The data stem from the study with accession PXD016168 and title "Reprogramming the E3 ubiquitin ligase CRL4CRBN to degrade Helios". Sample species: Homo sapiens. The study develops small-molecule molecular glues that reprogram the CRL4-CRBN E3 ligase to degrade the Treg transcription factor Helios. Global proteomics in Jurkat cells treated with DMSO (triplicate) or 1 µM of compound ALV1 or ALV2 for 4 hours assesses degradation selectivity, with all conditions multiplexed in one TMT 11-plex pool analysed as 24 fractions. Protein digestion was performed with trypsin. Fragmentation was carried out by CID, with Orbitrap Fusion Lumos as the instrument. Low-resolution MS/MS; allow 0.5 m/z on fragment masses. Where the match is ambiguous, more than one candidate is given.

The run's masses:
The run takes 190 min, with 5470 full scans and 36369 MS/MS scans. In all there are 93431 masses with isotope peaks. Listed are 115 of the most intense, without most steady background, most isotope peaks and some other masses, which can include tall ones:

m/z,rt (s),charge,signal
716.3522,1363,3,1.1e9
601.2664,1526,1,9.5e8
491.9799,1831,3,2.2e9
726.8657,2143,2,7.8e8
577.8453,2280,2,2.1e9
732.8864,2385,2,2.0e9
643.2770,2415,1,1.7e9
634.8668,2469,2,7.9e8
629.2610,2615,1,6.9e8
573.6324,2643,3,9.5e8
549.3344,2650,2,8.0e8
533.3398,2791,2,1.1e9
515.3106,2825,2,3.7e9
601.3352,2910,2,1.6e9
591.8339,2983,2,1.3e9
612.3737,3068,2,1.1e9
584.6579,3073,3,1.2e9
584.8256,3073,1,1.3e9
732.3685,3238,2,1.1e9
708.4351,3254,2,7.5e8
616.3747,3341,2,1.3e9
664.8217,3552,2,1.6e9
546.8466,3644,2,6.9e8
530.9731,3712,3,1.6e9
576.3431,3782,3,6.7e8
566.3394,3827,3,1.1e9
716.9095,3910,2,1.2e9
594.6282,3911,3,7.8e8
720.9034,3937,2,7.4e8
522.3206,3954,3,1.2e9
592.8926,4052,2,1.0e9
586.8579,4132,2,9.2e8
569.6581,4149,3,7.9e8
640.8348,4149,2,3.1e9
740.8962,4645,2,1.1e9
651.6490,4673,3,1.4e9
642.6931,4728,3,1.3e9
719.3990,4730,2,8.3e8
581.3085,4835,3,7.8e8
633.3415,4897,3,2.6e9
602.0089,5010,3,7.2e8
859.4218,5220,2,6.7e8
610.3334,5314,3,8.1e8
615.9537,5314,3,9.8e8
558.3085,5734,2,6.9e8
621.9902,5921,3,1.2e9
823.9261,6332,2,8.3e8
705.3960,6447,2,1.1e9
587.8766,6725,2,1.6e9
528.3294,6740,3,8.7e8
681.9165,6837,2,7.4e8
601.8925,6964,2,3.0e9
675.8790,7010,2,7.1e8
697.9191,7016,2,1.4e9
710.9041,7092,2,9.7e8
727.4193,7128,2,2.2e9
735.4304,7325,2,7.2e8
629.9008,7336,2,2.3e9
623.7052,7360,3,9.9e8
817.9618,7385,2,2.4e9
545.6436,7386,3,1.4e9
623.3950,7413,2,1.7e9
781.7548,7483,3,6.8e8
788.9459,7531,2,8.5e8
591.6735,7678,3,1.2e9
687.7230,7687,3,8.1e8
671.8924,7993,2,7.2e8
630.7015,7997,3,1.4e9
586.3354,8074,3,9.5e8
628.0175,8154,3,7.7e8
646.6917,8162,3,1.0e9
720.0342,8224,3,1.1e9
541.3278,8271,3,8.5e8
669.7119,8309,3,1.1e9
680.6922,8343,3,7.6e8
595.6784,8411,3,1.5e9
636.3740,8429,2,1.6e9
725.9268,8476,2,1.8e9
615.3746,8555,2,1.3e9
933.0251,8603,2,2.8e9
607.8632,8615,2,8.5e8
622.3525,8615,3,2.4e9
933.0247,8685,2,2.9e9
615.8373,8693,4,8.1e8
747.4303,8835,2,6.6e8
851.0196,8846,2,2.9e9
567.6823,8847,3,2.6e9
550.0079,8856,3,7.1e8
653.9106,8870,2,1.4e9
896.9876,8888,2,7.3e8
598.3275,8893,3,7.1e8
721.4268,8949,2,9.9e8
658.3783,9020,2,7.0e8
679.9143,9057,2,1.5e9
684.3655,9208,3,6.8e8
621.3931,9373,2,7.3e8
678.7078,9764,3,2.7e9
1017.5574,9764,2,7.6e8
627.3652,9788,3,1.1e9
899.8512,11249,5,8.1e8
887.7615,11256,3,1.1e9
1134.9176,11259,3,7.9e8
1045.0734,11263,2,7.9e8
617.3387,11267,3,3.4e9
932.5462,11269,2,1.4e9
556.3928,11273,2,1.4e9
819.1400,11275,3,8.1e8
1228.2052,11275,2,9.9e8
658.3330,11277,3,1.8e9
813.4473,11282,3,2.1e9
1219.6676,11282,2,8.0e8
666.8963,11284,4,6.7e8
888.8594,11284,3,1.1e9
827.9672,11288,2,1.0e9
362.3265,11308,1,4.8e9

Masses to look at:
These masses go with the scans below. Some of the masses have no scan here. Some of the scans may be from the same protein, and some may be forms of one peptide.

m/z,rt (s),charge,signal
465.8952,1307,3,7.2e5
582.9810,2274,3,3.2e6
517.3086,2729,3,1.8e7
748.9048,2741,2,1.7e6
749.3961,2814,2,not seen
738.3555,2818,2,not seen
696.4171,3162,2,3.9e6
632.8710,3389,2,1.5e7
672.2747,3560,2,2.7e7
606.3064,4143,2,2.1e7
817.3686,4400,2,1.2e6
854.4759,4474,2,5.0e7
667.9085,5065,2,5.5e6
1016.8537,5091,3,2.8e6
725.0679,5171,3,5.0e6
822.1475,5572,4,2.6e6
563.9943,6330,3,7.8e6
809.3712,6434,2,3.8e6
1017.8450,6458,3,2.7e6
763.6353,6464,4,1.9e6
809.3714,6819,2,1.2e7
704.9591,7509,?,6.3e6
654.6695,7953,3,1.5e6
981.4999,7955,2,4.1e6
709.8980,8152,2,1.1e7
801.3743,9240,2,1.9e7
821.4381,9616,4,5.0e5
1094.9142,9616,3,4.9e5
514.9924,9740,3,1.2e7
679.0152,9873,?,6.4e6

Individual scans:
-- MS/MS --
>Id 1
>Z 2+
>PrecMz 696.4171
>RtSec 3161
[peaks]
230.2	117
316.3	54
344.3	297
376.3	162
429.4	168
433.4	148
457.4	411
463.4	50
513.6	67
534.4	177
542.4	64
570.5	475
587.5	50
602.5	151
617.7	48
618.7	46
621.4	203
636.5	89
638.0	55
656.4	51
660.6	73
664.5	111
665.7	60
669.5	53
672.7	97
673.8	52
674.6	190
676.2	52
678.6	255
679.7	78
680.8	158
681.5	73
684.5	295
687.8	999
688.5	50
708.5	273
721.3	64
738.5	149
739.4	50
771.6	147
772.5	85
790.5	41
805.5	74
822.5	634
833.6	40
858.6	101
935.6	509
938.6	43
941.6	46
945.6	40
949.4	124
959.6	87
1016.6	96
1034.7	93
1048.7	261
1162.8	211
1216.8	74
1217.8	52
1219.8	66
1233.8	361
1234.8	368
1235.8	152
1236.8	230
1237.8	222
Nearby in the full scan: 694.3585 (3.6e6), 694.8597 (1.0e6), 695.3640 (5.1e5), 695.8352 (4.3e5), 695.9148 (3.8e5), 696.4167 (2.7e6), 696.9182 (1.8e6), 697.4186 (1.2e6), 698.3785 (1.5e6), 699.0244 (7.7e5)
Top hit: (+229.16)-NLLNSSTGK(+229.16)
How sure: 0.99
Runners-up: none in contention
Source protein: Lysine-specific demethylase 3A (KDM3A, Q9Y4C1)
Annotated peaks: a1 316.3; b1 344.3; y1 376.3; a2 429.4; y2 433.4; b2 457.4; y3 534.4; a3 542.4; b3 570.5; y4 621.4; a4 656.4; b4 684.5; prec-H2O++ 687.8; y5 708.5; b5 771.6; b5 iso1 772.5; y6-NH3 805.5; y6 822.5; b6 858.6; y7 935.6; b7-H2O 941.6; b7 959.6; b8 1016.6; y8 1048.7

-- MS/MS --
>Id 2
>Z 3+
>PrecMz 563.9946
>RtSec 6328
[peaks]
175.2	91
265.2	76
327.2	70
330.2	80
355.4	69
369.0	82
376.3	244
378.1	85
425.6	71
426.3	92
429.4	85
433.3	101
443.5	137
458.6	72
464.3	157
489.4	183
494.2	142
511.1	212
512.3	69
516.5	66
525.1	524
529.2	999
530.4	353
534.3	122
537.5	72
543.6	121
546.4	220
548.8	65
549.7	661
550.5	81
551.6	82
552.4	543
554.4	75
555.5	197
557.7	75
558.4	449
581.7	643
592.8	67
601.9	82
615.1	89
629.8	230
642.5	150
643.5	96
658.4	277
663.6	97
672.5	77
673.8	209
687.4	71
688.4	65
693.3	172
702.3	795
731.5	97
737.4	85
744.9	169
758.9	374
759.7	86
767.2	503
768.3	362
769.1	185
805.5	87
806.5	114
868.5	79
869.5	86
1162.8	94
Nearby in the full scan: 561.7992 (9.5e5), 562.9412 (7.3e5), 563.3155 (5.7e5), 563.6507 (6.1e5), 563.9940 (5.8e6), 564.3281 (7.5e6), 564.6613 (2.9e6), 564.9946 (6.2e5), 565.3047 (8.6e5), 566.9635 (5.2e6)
Top hit: (+229.16)-GRPITMYIPSGIR
How sure: 0.99
Runners-up: none in contention
Source protein: Echinoderm microtubule-associated protein-like 3 (EML3, Q32P44)
Annotated peaks: y1 175.2; y5++ 265.2; b5++ 378.1; b2-NH3 426.3; b6++ or b2 443.5; b7++ 525.1; y5 529.2; prec-H2O+++ 558.4; b8++ 581.7; b9++ 629.8; y6 642.5; b10++ 673.8; y12++ or b11++ 702.3; b5-NH3 737.4; b12++ 758.9; y7 805.5; b6-NH3 868.5

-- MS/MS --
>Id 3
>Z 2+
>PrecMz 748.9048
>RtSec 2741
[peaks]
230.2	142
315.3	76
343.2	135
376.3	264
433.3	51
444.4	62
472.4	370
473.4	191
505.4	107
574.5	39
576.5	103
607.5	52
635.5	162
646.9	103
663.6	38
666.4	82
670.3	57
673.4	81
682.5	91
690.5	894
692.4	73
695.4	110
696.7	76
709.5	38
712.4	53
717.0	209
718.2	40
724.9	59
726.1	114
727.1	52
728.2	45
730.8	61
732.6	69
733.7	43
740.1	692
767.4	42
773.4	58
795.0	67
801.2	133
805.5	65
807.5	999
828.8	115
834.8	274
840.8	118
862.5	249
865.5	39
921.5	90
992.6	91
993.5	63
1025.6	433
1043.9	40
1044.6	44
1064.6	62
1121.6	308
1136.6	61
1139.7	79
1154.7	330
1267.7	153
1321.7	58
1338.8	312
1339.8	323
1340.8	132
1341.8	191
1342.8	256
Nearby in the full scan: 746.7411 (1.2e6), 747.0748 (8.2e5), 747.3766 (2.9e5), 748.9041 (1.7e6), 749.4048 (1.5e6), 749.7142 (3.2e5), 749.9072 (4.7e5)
Top hit: (+229.16)-LEYGDNAEK(+229.16)
How sure: 0.99
Runners-up: none in contention
Source protein: RNA transcription, translation and transport factor protein (RTRAF, Q9Y224)
Annotated peaks: a1 315.3; b1 343.2; y1 376.3; a2 444.4; b2 472.4; y2 505.4; y3 576.5; a3 607.5; b3 635.5; y4-NH3 673.4; y4 690.5; b4 692.4; prec-H2O++ 740.1; y5 805.5; b5 807.5; y6 862.5; b6 921.5; b7 992.6; b7 iso1 993.5; y7 1025.6; b8 1121.6; y8-H2O 1136.6; y8 1154.7

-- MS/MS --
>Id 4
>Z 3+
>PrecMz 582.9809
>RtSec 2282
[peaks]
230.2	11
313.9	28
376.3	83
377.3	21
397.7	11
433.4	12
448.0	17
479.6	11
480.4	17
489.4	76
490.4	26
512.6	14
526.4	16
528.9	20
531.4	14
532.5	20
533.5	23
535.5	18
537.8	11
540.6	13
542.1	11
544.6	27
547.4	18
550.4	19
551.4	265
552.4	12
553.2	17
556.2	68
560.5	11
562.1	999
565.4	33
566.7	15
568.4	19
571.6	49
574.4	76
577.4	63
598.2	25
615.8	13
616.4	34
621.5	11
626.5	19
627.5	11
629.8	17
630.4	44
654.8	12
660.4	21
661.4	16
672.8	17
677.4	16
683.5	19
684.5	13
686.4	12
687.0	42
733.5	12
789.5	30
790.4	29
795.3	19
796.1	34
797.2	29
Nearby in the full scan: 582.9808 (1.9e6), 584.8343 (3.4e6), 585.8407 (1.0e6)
Top hit: (+229.16)-AMVEEM(+15.99)QGHLK(+229.16)
How sure: 0.90
Runners-up: none in contention
Source protein: Transducin beta-like protein 2 (TBL2, Q9Y4P3)
Annotated peaks: y3++ 313.9; y1 376.3; y1 iso1 377.3; y2 489.4; y2 iso1 490.4; y7++ 544.6; b4 660.4; b5 789.5

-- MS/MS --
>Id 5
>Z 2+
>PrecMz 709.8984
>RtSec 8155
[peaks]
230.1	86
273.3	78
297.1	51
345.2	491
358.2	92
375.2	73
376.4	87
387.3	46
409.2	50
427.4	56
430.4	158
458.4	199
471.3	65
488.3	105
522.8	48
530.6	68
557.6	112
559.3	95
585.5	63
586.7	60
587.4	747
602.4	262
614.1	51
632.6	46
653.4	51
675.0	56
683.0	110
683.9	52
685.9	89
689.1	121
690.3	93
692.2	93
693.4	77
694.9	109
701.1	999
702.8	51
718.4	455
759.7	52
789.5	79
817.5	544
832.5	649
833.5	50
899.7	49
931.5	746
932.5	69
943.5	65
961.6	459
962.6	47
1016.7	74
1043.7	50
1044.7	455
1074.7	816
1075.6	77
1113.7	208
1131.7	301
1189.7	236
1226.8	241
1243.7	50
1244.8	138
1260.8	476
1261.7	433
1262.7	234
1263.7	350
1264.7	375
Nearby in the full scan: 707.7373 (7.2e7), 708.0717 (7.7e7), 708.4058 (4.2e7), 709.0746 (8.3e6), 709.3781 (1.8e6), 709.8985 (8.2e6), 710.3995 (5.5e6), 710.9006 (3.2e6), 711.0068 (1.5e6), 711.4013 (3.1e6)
Top hit: (+229.16)-DLENMVLSLR
How sure: 0.99
Runners-up: none in contention
Source protein: Probable E3 ubiquitin-protein ligase HECTD4 (HECTD4, Q9Y4D8)
Annotated peaks: b1 345.2; y3-NH3 358.2; y3 375.2; a2 430.4; b2 458.4; y4-NH3 471.3; y4 488.3; a3 559.3; b3 or y5 587.4; prec-H2O++ 701.1; y6 718.4; y7 832.5; y7 iso1 833.5; b6 931.5; b6 iso1 932.5; y8-H2O 943.5; y8 961.6; y8 iso1 962.6; a7 1016.7; b7 1044.7; y9 1074.7; y9 iso1 1075.6; b8-H2O 1113.7; b8 1131.7; b9-H2O 1226.8; b9 1244.8

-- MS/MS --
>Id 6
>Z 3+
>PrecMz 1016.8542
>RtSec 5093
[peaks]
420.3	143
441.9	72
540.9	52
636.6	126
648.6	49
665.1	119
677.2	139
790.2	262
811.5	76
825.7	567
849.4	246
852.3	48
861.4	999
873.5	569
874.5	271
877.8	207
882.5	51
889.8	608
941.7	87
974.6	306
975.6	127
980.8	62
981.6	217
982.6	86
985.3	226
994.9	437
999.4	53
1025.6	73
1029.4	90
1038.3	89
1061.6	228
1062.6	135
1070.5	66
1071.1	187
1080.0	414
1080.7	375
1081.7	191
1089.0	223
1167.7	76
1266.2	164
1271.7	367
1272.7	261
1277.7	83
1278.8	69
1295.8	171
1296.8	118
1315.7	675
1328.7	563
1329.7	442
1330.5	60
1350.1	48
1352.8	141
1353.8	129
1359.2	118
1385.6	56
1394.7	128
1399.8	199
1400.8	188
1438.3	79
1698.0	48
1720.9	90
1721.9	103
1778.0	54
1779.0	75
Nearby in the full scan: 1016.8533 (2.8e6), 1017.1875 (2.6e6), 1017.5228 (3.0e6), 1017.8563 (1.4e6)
Top hit: (+229.16)-HTVEDAVVSQGPEAAGPLSTPQEVSASR
How sure: 0.99
Runners-up: none in contention
Source protein: Ankyrin repeat domain-containing protein 27 (ANKRD27, Q96NW4)
Annotated peaks: y4 420.3; b6++ 441.9; b8++ 540.9; y12++ 636.6; y13++ 665.1; b11++ 677.2; b13++ 790.2; b5 811.5; b14++ 825.7; y17++ 849.4; b15++ 861.4; y8 873.5; y8 iso1 874.5; y18++ 877.8; b6 882.5; b16++ 889.8; y19++ 941.7; y9 974.6; y9 iso1 975.6; b7 981.6; b7 iso1 982.6; y20++ 985.3; b18++ 994.9; y21-H2O++ 1025.6; b19-H2O++ 1029.4; b19++ 1038.3; y10 1061.6; b8 1080.7; b8 iso1 1081.7; b20++ 1089.0; b9 1167.7; y12 1271.7; y12 iso1 1272.7; b10-H2O 1277.7; b10 1295.8; b10 iso1 1296.8; b24++ 1315.7; y13 1328.7; y13 iso1 1329.7; b11 1352.8; b11 iso1 1353.8; b25++ 1359.2; y14 1399.8; y14 iso1 1400.8; b15 1720.9; b15 iso1 1721.9; b16 1778.0

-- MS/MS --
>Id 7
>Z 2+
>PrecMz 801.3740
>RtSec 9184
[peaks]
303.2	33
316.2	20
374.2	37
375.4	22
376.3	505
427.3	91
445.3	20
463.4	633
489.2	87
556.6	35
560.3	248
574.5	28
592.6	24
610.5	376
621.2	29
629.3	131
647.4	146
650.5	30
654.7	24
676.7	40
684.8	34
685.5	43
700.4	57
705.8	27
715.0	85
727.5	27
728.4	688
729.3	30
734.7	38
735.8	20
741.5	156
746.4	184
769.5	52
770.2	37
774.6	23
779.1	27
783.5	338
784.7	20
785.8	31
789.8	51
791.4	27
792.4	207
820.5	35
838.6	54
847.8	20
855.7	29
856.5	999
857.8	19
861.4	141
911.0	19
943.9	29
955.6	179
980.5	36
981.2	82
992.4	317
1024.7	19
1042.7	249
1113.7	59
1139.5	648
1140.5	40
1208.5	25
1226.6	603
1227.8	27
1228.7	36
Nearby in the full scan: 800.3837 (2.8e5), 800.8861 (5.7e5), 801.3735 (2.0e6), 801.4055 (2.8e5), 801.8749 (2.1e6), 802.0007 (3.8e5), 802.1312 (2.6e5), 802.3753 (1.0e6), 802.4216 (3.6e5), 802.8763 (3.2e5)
Top hit: (+42.01)-MEADASVDMFSK(+229.16)
How sure: 0.99
Runners-up: none in contention
Source protein: Thioredoxin domain-containing protein 9 (TXNDC9, O14530)
Annotated peaks: b2 303.2; b3 374.2; y1 376.3; y2 463.4; b4 489.2; b5 560.3; y3 610.5; b6-H2O 629.3; b6 647.4; y10++ 650.5; y11++ 715.0; b7-H2O 728.4; b7-H2O iso1 729.3; y4 741.5; b7 746.4; prec-H2O++ 792.4; y5-H2O 838.6; y5 856.5; b8 861.4; y6 955.6; b9 992.4; y7-H2O 1024.7; y7 1042.7; y8 1113.7; b10 1139.5; b10 iso1 1140.5; b11-H2O 1208.5; b11 1226.6; b11 iso1 1227.8; y9 1228.7

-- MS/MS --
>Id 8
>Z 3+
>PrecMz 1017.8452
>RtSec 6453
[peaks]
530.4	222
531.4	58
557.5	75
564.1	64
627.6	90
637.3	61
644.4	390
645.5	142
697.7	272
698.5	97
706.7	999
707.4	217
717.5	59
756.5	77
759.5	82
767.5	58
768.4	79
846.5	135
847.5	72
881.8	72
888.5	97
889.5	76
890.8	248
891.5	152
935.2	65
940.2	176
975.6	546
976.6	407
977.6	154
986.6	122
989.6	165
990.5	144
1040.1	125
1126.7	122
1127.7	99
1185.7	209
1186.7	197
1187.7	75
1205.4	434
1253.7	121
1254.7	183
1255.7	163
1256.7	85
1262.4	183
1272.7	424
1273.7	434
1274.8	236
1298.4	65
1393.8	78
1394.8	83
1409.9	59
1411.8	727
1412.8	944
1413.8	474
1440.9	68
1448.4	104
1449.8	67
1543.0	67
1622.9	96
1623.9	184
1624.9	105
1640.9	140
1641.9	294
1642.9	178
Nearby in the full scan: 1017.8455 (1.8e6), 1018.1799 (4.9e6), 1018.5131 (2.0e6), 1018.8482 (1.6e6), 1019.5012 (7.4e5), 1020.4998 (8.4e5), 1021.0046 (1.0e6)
Top hit: (+229.16)-EVVC(+57.02)EEPLSPATVPGMHTEDNPGK(+229.16)
How sure: 0.99
Runners-up: none in contention
Source protein: Interferon gamma receptor 1 (IFNGR1, P15260)
Annotated peaks: y3 530.4; y3 iso1 531.4; b3 557.5; y8++ 564.1; y4-NH3 627.6; y4 644.4; y4 iso1 645.5; y11++ 706.7; b4 717.5; y5 759.5; b5 846.5; b5 iso1 847.5; y6 888.5; y15++ 890.8; b6 975.6; b6 iso1 976.6; y7 989.6; y8 1126.7; y8 iso1 1127.7; b8 1185.7; b8 iso1 1186.7; b9-H2O 1254.7; b9-H2O iso1 1255.7; b9 1272.7; y11-H2O 1393.8; y11-NH3 1394.8; y11 1411.8; a11 1412.8; b11 1440.9; b13-H2O 1622.9; b13 1640.9

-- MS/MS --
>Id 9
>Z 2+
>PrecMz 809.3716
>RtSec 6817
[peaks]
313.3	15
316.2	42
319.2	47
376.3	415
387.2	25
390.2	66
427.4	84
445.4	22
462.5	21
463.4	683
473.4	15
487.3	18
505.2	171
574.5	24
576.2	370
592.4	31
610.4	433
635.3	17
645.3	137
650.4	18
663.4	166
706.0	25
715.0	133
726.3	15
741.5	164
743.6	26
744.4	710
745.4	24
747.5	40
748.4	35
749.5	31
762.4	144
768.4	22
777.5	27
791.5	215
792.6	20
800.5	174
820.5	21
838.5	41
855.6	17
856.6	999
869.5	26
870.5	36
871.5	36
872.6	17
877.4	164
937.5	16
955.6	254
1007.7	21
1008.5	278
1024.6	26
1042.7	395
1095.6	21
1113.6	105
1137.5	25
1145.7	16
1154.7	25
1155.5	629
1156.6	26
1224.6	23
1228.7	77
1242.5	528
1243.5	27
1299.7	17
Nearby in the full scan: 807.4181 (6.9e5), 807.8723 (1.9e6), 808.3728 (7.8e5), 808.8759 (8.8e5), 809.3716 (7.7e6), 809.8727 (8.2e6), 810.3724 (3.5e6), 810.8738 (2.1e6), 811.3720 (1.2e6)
Compared with scan 7, this peptide measures about 16.00 Da heavier. Recurring here: that scan's y3, y4, y5, y6, y7, y8, y9 and y11++. Moved by the same mass: scan 7's b2 to 319.2, b3 to 390.2, b4 to 505.2, b5 to 576.2, b6 to 663.4.
Top hit: (+42.01)-M(+15.99)EADASVDMFSK(+229.16)
How sure: 0.99
Runners-up: none in contention
Source protein: Thioredoxin domain-containing protein 9 (TXNDC9, O14530)
Annotated peaks: b2 319.2; y1 376.3; b3 390.2; y2-H2O 445.4; y2 463.4; b4 505.2; b5 576.2; y3-H2O 592.4; y3 610.4; b6-H2O 645.3; b6 663.4; y11++ 715.0; y4 741.5; b7-H2O 744.4; b7-H2O iso1 745.4; b7 762.4; prec-H2O++ 800.5; y5-H2O 838.5; y5 856.6; b8 877.4; y6-H2O 937.5; y6 955.6; b9 1008.5; y7-H2O 1024.6; y7 1042.7; y8-H2O 1095.6; y8 1113.6; b10-H2O 1137.5; b10 1155.5; b10 iso1 1156.6; b11-H2O 1224.6; y9 1228.7; b11 1242.5; b11 iso1 1243.5

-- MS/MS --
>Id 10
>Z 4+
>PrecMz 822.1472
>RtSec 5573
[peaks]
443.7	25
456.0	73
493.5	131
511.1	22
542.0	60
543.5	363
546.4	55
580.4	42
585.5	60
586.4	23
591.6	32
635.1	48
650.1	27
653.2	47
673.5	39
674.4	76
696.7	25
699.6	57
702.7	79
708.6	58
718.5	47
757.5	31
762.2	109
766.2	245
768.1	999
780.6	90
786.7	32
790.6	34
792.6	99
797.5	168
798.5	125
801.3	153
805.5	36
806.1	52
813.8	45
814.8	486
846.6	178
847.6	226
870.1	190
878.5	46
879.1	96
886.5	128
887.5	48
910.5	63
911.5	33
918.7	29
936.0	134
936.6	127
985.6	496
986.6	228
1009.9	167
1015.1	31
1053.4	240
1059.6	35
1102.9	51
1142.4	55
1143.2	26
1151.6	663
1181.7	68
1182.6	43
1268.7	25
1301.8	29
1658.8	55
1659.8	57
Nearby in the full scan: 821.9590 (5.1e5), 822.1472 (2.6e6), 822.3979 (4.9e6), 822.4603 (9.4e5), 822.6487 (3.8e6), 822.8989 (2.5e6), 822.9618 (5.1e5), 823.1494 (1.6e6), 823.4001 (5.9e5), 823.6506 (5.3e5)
Top hit: SRPSEAEEVPVSFDQPPEGSHLPC(+57.02)YNK(+229.16)
How sure: 0.99
Runners-up: none in contention
Source protein: CapZ-interacting protein (RCSD1, Q6JBY9)
Annotated peaks: b8++ 443.7; y5++ 456.0; b9++ 493.5; b14++ or y11++ 766.2; y18+++ 768.1; y12++ 814.8; b8 886.5; b8 iso1 887.5; y5 910.5; y5 iso1 911.5; y14++ 936.0; b9 985.6; b9 iso1 986.6; y15++ 1009.9; y16++ 1053.4; y18++ 1151.6; b11 1181.7; b11 iso1 1182.6; b12 1268.7; b15 1658.8; b15 iso1 1659.8

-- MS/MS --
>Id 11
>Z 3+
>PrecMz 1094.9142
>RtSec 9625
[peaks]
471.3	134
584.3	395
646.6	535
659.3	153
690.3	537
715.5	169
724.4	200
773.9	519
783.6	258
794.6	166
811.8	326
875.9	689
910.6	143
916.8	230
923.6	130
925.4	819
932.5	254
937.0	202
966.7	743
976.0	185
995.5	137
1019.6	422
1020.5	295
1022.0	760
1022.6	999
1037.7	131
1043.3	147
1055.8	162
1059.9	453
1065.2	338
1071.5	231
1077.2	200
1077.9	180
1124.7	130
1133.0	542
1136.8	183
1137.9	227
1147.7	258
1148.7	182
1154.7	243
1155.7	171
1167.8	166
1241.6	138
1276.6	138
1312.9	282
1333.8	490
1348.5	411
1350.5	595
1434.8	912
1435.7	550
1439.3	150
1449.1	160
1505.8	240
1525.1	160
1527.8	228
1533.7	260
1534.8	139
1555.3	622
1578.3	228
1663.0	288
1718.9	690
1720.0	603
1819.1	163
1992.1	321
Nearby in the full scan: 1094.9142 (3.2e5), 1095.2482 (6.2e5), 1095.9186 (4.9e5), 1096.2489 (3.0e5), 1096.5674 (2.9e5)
Top hit: (+229.16)-QLLPLSSSVHSSVGQVTWQSSGEASNLVR
How sure: 0.99
Runners-up: none in contention
Source protein: Microtubule-associated serine/threonine-protein kinase 2 (MAST2, Q6P0Q8)
Annotated peaks: b2 471.3; b3 584.3; b10++ 646.6; y6 659.3; b11++ 690.3; b5 794.6; b14++ 811.8; b15++ 875.9; b16++ 925.4; y9 932.5; b17-H2O++ 966.7; y28+++ or b17++ 976.0; y10 1019.6; y10 iso1 1020.5; b8-H2O 1037.7; b8 1055.8; y20++ 1065.2; b19++ 1133.0; b9-H2O 1136.8; y11 1147.7; y11 iso1 1148.7; b9 1154.7; b9 iso1 1155.7; b23++ 1312.9; y12 1333.8; b24++ 1348.5; y26++ 1350.5; y13 1434.8; y13 iso1 1435.7; b26++ 1449.1; b28++ 1555.3; y16 1718.9; y16 iso1 1720.0; y19 1992.1

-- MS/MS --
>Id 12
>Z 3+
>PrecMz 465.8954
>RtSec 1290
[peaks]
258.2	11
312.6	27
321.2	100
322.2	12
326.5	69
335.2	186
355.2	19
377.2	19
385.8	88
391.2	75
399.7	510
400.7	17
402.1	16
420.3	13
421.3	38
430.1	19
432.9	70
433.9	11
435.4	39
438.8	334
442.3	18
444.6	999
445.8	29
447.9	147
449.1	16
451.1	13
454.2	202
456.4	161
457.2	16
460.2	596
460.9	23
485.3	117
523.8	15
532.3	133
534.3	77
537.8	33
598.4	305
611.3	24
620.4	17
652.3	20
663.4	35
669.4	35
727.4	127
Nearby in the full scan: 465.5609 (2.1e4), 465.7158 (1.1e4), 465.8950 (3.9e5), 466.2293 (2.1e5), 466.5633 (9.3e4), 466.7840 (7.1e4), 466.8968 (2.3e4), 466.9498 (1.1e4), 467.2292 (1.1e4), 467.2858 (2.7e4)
Top hit: (+229.16)-MGNHELYM(+15.99)R
How sure: 0.99
Runners-up: none in contention
Source protein: Moesin (MSN, P26038) (or a close relative)
Annotated peaks: b4++ 335.2; b5++ 399.7; y6++ 432.9; b6++ 456.4; prec-H2O+++ 460.2; y3 485.3; b3 532.3; b7++ 537.8; y4 598.4; b8++ 611.3; b4-NH3 652.3; b4 669.4; y5 727.4

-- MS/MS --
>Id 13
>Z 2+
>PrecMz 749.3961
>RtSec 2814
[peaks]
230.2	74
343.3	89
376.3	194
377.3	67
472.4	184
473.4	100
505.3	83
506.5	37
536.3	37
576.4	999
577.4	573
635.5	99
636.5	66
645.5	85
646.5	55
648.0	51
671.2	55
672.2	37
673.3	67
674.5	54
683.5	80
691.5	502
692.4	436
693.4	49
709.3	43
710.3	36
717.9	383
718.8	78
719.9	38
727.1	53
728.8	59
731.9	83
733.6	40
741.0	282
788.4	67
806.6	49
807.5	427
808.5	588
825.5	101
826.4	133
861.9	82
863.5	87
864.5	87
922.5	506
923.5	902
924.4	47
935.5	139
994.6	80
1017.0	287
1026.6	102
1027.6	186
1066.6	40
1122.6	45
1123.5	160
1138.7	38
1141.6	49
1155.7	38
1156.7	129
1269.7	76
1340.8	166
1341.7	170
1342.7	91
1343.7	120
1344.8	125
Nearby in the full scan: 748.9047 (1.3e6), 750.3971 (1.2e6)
Against scan 3, the neutral mass is about 0.98 Da heavier. Shared peaks include that scan's b1, b2, b3, b5, y1, y2 and y3.
Top hit: (+229.16)-LEYGDN(+0.98)AEK(+229.16)
How sure: 0.99
Runners-up: none in contention
Source protein: RNA transcription, translation and transport factor protein (RTRAF, Q9Y224)
Annotated peaks: b1 343.3; y1 376.3; y1 iso1 377.3; b2 472.4; y2 505.3; y2 iso1 506.5; y3 576.4; b3 635.5; y4 691.5; y5-H2O 788.4; b5 807.5; y6 863.5; b6 922.5; y7 1026.6; b8 1122.6; y8-NH3 1138.7; y8 1155.7

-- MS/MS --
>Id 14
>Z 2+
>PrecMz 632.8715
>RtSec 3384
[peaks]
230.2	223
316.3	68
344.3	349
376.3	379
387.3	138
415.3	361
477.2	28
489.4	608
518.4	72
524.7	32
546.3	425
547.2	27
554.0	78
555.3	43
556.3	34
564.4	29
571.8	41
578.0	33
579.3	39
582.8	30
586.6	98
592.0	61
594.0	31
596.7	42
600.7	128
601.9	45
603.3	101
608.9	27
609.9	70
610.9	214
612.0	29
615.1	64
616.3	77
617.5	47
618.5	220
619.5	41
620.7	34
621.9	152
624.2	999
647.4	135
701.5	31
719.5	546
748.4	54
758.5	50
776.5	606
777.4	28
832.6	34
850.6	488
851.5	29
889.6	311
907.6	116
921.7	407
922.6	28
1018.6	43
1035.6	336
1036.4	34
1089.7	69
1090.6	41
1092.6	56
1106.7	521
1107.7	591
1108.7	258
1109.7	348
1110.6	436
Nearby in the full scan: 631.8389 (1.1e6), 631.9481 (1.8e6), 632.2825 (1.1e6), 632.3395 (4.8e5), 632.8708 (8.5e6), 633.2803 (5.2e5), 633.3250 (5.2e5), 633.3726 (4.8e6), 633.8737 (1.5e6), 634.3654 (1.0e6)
Top hit: (+229.16)-NAMTELK(+229.16)
How sure: 0.99
Runners-up: none in contention
Source protein: Ceramide transfer protein (CERT1, Q9Y5P4)
Annotated peaks: a1 316.3; b1 344.3; y1 376.3; a2 387.3; b2 415.3; y2 489.4; a3 518.4; b3 546.3; b3 iso1 547.2; y3 618.5; prec-H2O++ 624.2; b4 647.4; y4-H2O 701.5; y4 719.5; b5-H2O 758.5; b5 776.5; b5 iso1 777.4; y5-H2O 832.6; y5 850.6; y5 iso1 851.5; b6 889.6; y6 921.7; y6 iso1 922.6

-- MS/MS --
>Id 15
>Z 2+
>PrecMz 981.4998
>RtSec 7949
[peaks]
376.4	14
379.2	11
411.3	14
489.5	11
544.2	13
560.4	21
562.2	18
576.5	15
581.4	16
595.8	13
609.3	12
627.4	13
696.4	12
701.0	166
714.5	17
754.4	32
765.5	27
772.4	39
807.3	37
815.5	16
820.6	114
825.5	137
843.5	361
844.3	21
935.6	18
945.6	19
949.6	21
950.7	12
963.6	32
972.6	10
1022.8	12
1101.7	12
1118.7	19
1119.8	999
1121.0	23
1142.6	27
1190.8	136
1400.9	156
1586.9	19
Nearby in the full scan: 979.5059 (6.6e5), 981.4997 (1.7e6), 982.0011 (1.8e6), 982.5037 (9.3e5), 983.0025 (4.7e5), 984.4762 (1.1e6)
Top hit: ESSEEPLAPSDPFSLK(+229.16)
How sure: 0.99
Runners-up: none in contention
Source protein: Ankyrin repeat domain-containing protein 27 (ANKRD27, Q96NW4)
Annotated peaks: y1 376.4; y2 489.5; y8++ 560.4; y3 576.5; y11++ 701.0; b7-H2O 754.4; y12++ 765.5; b7 772.4; y5 820.6; b8-H2O 825.5; b8 843.5; b8 iso1 844.3; y6 935.6; y8-H2O 1101.7; y8 1119.8; b11 1142.6; y9 1190.8; y11 1400.9; b15 1586.9

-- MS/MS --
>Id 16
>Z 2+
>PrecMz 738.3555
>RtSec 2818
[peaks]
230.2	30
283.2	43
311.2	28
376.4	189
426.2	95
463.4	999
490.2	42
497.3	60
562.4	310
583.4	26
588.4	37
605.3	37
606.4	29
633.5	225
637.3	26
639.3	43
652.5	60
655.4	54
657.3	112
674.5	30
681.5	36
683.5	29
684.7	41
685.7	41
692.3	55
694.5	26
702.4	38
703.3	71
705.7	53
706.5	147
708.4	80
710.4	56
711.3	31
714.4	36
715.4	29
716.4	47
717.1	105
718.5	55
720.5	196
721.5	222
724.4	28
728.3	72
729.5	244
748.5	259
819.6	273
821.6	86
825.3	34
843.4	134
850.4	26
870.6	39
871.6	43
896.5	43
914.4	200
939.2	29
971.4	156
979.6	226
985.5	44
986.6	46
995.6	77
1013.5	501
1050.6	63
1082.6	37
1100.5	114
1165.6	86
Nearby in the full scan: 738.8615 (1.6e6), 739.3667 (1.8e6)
Top hit: YFDAC(+57.02)ADAVSK(+229.16)
How sure: 0.99
Runners-up: none in contention
Source protein: Ceramide transfer protein (CERT1, Q9Y5P4)
Annotated peaks: a2 283.2; b2 311.2; y1 376.4; b3 426.2; y2 463.4; b4 497.3; y3 562.4; y9++ 583.4; y4 633.5; b5-H2O 639.3; b5 657.3; b6-H2O 710.4; b6-H2O iso1 711.3; b6 728.3; prec-H2O++ 729.5; y5 748.5; y6 819.6; b7-H2O 825.3; b7 843.4; b8-H2O 896.5; b8 914.4; y7 979.6; a9 985.5; b9-H2O 995.6; b9 1013.5; y8 1050.6; b10-H2O 1082.6; b10 1100.5; y9 1165.6

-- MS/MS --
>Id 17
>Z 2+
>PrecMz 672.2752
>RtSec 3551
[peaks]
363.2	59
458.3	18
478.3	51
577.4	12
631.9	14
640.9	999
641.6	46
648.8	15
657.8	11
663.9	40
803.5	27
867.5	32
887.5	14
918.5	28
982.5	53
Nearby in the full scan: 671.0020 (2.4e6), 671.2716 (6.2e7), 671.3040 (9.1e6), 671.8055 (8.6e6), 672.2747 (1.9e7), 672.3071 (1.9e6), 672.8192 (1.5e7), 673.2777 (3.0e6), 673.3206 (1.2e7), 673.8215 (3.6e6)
Top hit: no peptide assigned

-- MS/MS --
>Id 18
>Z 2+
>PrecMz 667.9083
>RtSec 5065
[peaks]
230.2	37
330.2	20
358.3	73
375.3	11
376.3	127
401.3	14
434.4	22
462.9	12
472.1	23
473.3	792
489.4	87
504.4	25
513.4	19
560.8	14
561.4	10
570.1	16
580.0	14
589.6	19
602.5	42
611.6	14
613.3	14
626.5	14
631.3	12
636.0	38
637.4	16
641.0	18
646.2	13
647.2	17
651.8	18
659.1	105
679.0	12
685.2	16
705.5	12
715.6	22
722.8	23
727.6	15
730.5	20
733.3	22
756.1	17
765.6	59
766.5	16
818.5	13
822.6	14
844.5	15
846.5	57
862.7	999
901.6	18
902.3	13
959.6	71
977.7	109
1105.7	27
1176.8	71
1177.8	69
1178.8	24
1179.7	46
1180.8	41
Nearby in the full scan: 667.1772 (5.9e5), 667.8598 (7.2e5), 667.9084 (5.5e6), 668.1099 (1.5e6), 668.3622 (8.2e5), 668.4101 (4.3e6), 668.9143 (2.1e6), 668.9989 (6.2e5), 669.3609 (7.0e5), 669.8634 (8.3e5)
Top hit: (+229.16)-QDPYLLK(+229.16)
How sure: 0.99
Runners-up: none in contention
Source protein: Transducin beta-like protein 2 (TBL2, Q9Y4P3)
Annotated peaks: a1 330.2; b1 358.3; y1 376.3; b2 473.3; y2 489.4; y3 602.5; prec-H2O++ 659.1; b4 733.3; y4 765.6; y4 iso1 766.5; b5 846.5; y5 862.7; y6 977.7

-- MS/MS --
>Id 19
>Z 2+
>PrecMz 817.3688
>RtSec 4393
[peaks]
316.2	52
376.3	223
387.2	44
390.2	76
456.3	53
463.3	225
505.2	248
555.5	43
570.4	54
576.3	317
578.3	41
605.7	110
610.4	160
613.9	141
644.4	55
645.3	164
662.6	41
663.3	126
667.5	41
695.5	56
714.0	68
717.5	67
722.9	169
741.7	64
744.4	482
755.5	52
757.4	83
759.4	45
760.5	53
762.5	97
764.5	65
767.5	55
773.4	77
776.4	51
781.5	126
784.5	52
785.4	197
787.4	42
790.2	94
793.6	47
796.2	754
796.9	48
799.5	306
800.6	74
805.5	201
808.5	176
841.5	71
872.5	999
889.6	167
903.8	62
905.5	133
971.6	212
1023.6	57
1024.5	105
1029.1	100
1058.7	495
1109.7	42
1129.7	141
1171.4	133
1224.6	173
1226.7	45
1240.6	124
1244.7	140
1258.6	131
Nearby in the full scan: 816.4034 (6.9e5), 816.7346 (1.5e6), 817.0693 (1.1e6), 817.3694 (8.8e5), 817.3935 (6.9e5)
Against scan 9, this peptide measures about 15.99 Da heavier. Recurring here: scan 9's b3, b4, b5, b6, b7, y1, y2 and y3. Moved by the same mass: that scan's b9 to 1024.5, b10 to 1171.4, b11 to 1258.6, y4 to 757.4, y5 to 872.5.
Top hit: (+42.01)-M(+15.99)EADASVDM(+15.99)FSK(+229.16)
How sure: 0.99
Runners-up: none in contention
Source protein: Thioredoxin domain-containing protein 9 (TXNDC9, O14530)
Annotated peaks: y1 376.3; b3 390.2; y2 463.3; b4 505.2; b5 576.3; y3 610.4; y9-H2O++ 613.9; b6-H2O 645.3; b6 663.3; y11-H2O++ 714.0; y11++ 722.9; b7-H2O 744.4; y4 757.4; b7 762.5; prec-H2O++ 808.5; y5 872.5; y6 971.6; b9 1024.5; y7 1058.7; y8 1129.7; b10 1171.4; y9-H2O 1226.7; y9 1244.7; b11 1258.6

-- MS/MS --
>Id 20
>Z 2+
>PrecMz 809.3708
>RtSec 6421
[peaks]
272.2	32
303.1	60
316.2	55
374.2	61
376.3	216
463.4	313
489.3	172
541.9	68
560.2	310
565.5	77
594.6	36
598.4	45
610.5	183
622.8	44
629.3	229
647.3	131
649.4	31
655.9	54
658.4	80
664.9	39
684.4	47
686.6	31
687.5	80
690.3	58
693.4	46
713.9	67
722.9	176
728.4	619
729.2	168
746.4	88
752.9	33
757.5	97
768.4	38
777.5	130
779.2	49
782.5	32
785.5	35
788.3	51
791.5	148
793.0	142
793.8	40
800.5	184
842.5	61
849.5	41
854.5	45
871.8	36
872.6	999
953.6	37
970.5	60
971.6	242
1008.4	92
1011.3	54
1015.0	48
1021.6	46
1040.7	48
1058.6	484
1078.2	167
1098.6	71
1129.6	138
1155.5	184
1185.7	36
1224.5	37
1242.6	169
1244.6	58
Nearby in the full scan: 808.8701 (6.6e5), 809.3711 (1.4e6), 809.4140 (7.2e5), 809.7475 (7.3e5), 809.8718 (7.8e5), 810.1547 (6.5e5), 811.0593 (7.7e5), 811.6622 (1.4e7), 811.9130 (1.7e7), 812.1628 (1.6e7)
The same precursor as scan 9, but 7 min earlier. A modification may sit on another residue here, which would move the fragments between the two sites. Recurring here: scan 9's b9, b10, b11, y1, y2 and y3.
Top hit: (+42.01)-MEADASVDM(+15.99)FSK(+229.16)
How sure: 0.99
Runners-up: none in contention
Source protein: Thioredoxin domain-containing protein 9 (TXNDC9, O14530)
Annotated peaks: b2 303.1; b3 374.2; y1 376.3; y2 463.4; b4 489.3; b5 560.2; y8++ 565.5; y3 610.5; y9++ 622.8; b6-H2O 629.3; b6 647.3; y10++ 658.4; y11++ 722.9; b7-H2O 728.4; b7-H2O iso1 729.2; b7 746.4; y4 757.5; prec-H2O++ 800.5; y5-H2O 854.5; y5 872.6; y6-H2O 953.6; y6 971.6; b9 1008.4; y7-H2O 1040.7; y7 1058.6; y8 1129.6; b10 1155.5; b11-H2O 1224.5; b11 1242.6; y9 1244.6

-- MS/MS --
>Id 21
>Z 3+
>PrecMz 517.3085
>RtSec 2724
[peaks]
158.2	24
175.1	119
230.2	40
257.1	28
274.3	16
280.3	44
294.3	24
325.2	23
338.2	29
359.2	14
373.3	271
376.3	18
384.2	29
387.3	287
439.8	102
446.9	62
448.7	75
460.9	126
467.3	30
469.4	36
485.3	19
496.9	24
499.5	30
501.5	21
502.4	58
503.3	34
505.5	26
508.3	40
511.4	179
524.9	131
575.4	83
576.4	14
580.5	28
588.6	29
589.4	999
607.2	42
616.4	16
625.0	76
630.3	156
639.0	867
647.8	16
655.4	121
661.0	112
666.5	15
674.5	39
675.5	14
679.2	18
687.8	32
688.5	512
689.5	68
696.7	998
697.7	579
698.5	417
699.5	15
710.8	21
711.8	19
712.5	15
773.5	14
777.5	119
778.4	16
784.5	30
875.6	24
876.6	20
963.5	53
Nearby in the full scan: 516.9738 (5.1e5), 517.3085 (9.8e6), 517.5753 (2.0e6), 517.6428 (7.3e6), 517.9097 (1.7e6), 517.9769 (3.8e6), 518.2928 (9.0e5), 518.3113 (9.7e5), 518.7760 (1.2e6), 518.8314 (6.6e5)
Top hit: (+229.16)-K(+229.16)GEFQEVVR
How sure: 0.99
Runners-up: none in contention
Source protein: Transducin beta-like protein 2 (TBL2, Q9Y4P3)
Annotated peaks: y1-NH3 158.2; y1 175.1; b1++ 294.3; y3 373.3; b3++ 387.3; b4++ 460.9; y4 502.4; prec-H2O+++ 511.4; b5++ 524.9; b6++ 589.4; y5 or b7-H2O++ 630.3; b7++ 639.0; b8++ 688.5; b3 773.5; y6 777.5; y6 iso1 778.4; y8 963.5

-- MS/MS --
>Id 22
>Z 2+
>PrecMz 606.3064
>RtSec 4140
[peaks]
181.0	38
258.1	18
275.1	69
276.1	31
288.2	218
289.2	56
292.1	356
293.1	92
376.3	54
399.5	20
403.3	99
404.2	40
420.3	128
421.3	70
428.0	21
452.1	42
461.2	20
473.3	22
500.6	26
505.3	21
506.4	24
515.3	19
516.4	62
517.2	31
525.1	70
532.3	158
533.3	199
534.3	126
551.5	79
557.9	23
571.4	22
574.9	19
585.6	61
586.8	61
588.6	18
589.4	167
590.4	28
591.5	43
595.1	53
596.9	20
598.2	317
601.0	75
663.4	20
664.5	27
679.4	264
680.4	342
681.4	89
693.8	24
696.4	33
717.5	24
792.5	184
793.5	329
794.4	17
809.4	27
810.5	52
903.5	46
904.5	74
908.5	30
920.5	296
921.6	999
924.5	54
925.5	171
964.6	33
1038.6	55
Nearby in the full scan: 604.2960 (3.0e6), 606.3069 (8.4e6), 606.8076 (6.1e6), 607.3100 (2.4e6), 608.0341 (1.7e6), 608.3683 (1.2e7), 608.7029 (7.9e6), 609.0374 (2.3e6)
Top hit: no confident match

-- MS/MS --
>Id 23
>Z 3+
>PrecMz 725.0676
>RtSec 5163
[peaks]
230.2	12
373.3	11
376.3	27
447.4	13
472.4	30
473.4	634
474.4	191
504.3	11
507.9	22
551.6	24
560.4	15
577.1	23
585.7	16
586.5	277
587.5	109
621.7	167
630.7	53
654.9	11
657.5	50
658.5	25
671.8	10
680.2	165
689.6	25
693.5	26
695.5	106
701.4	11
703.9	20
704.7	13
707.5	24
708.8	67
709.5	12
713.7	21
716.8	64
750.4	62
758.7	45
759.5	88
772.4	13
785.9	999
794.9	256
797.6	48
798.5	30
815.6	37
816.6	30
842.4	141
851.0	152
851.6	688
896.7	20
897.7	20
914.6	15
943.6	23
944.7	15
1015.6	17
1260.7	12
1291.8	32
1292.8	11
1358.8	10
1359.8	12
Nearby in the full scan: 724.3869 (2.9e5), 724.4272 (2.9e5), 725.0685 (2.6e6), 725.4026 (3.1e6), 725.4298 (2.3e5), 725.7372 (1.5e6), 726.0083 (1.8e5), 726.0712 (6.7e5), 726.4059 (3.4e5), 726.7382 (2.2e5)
Top hit: (+229.16)-SPDSNNVASSAVGTALPK(+229.16)
How sure: 0.90
Runners-up: none in contention
Source protein: Probable E3 ubiquitin-protein ligase HECTD4 (HECTD4, Q9Y4D8)
Annotated peaks: y1 376.3; y2 473.4; y2 iso1 474.4; y3 586.5; y3 iso1 587.5; b11-H2O++ 621.7; y4 657.5; y4 iso1 658.5; b12++ 680.2; y13-H2O++ 713.7; y5 758.7; b15-H2O++ 785.9; b15++ 794.9; y6-H2O 797.6; y6 815.6; b16++ 851.0; y7-NH3 897.7; y7 914.6; b7 943.6; b7 iso1 944.7; b12 1358.8

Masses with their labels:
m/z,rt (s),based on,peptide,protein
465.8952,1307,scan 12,(+229.16)-MGNHELYM(+15.99)R,MSN (or a close relative)
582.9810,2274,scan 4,(+229.16)-AMVEEM(+15.99)QGHLK(+229.16),TBL2
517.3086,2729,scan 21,(+229.16)-K(+229.16)GEFQEVVR,TBL2
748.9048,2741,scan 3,(+229.16)-LEYGDNAEK(+229.16),RTRAF
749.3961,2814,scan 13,(+229.16)-LEYGDN(+0.98)AEK(+229.16),RTRAF
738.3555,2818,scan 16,YFDAC(+57.02)ADAVSK(+229.16),CERT1
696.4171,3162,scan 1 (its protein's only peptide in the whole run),(+229.16)-NLLNSSTGK(+229.16),KDM3A (rests on one peptide)
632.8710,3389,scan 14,(+229.16)-NAMTELK(+229.16),CERT1
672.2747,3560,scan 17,unlabelled,-
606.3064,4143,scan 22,unlabelled,-
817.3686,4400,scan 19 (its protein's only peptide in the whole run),(+42.01)-M(+15.99)EADASVDM(+15.99)FSK(+229.16),TXNDC9 (rests on one peptide)
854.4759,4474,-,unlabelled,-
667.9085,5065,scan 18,(+229.16)-QDPYLLK(+229.16),TBL2
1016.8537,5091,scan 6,(+229.16)-HTVEDAVVSQGPEAAGPLSTPQEVSASR,ANKRD27
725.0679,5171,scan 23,(+229.16)-SPDSNNVASSAVGTALPK(+229.16),HECTD4
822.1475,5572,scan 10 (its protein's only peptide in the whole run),SRPSEAEEVPVSFDQPPEGSHLPC(+57.02)YNK(+229.16),RCSD1 (rests on one peptide)
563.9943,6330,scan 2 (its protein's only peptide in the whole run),(+229.16)-GRPITMYIPSGIR,EML3 (rests on one peptide)
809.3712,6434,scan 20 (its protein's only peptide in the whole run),(+42.01)-MEADASVDM(+15.99)FSK(+229.16),TXNDC9 (rests on one peptide)
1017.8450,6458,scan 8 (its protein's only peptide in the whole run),(+229.16)-EVVC(+57.02)EEPLSPATVPGMHTEDNPGK(+229.16),IFNGR1 (rests on one peptide)
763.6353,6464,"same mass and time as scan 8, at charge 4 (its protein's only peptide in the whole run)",(+229.16)-EVVC(+57.02)EEPLSPATVPGMHTEDNPGK(+229.16),IFNGR1 (rests on one peptide)
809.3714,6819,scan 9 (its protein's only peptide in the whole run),(+42.01)-M(+15.99)EADASVDMFSK(+229.16),TXNDC9 (rests on one peptide)
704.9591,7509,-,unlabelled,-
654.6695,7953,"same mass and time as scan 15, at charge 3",ESSEEPLAPSDPFSLK(+229.16),ANKRD27
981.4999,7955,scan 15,ESSEEPLAPSDPFSLK(+229.16),ANKRD27
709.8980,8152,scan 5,(+229.16)-DLENMVLSLR,HECTD4
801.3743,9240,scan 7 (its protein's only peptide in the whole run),(+42.01)-MEADASVDMFSK(+229.16),TXNDC9 (rests on one peptide)
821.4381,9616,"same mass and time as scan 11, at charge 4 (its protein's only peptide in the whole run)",(+229.16)-QLLPLSSSVHSSVGQVTWQSSGEASNLVR,MAST2 (rests on one peptide)
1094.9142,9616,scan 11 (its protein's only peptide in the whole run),(+229.16)-QLLPLSSSVHSSVGQVTWQSSGEASNLVR,MAST2 (rests on one peptide)
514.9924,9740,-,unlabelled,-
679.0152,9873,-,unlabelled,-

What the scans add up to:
- Scans 4, 18 and 21: 3 peptides of Transducin beta-like protein 2 (TBL2, Q9Y4P3). These scans cover residues 263-271, 316-322 and 407-417 of its 447 residues.
- Scans 5 and 23: 2 peptides of Probable E3 ubiquitin-protein ligase HECTD4 (HECTD4, Q9Y4D8). These scans cover residues 1015-1024 and 2342-2359 of its 3996 residues.
- Scans 6 and 15: 2 peptides of Ankyrin repeat domain-containing protein 27 (ANKRD27, Q96NW4). These scans cover residues 121-136 and 1022-1049 of its 1050 residues.
- Scans 14 and 16: 2 peptides of Ceramide transfer protein (CERT1, Q9Y5P4). These scans cover residues 181-191 and 293-299 of its 624 residues.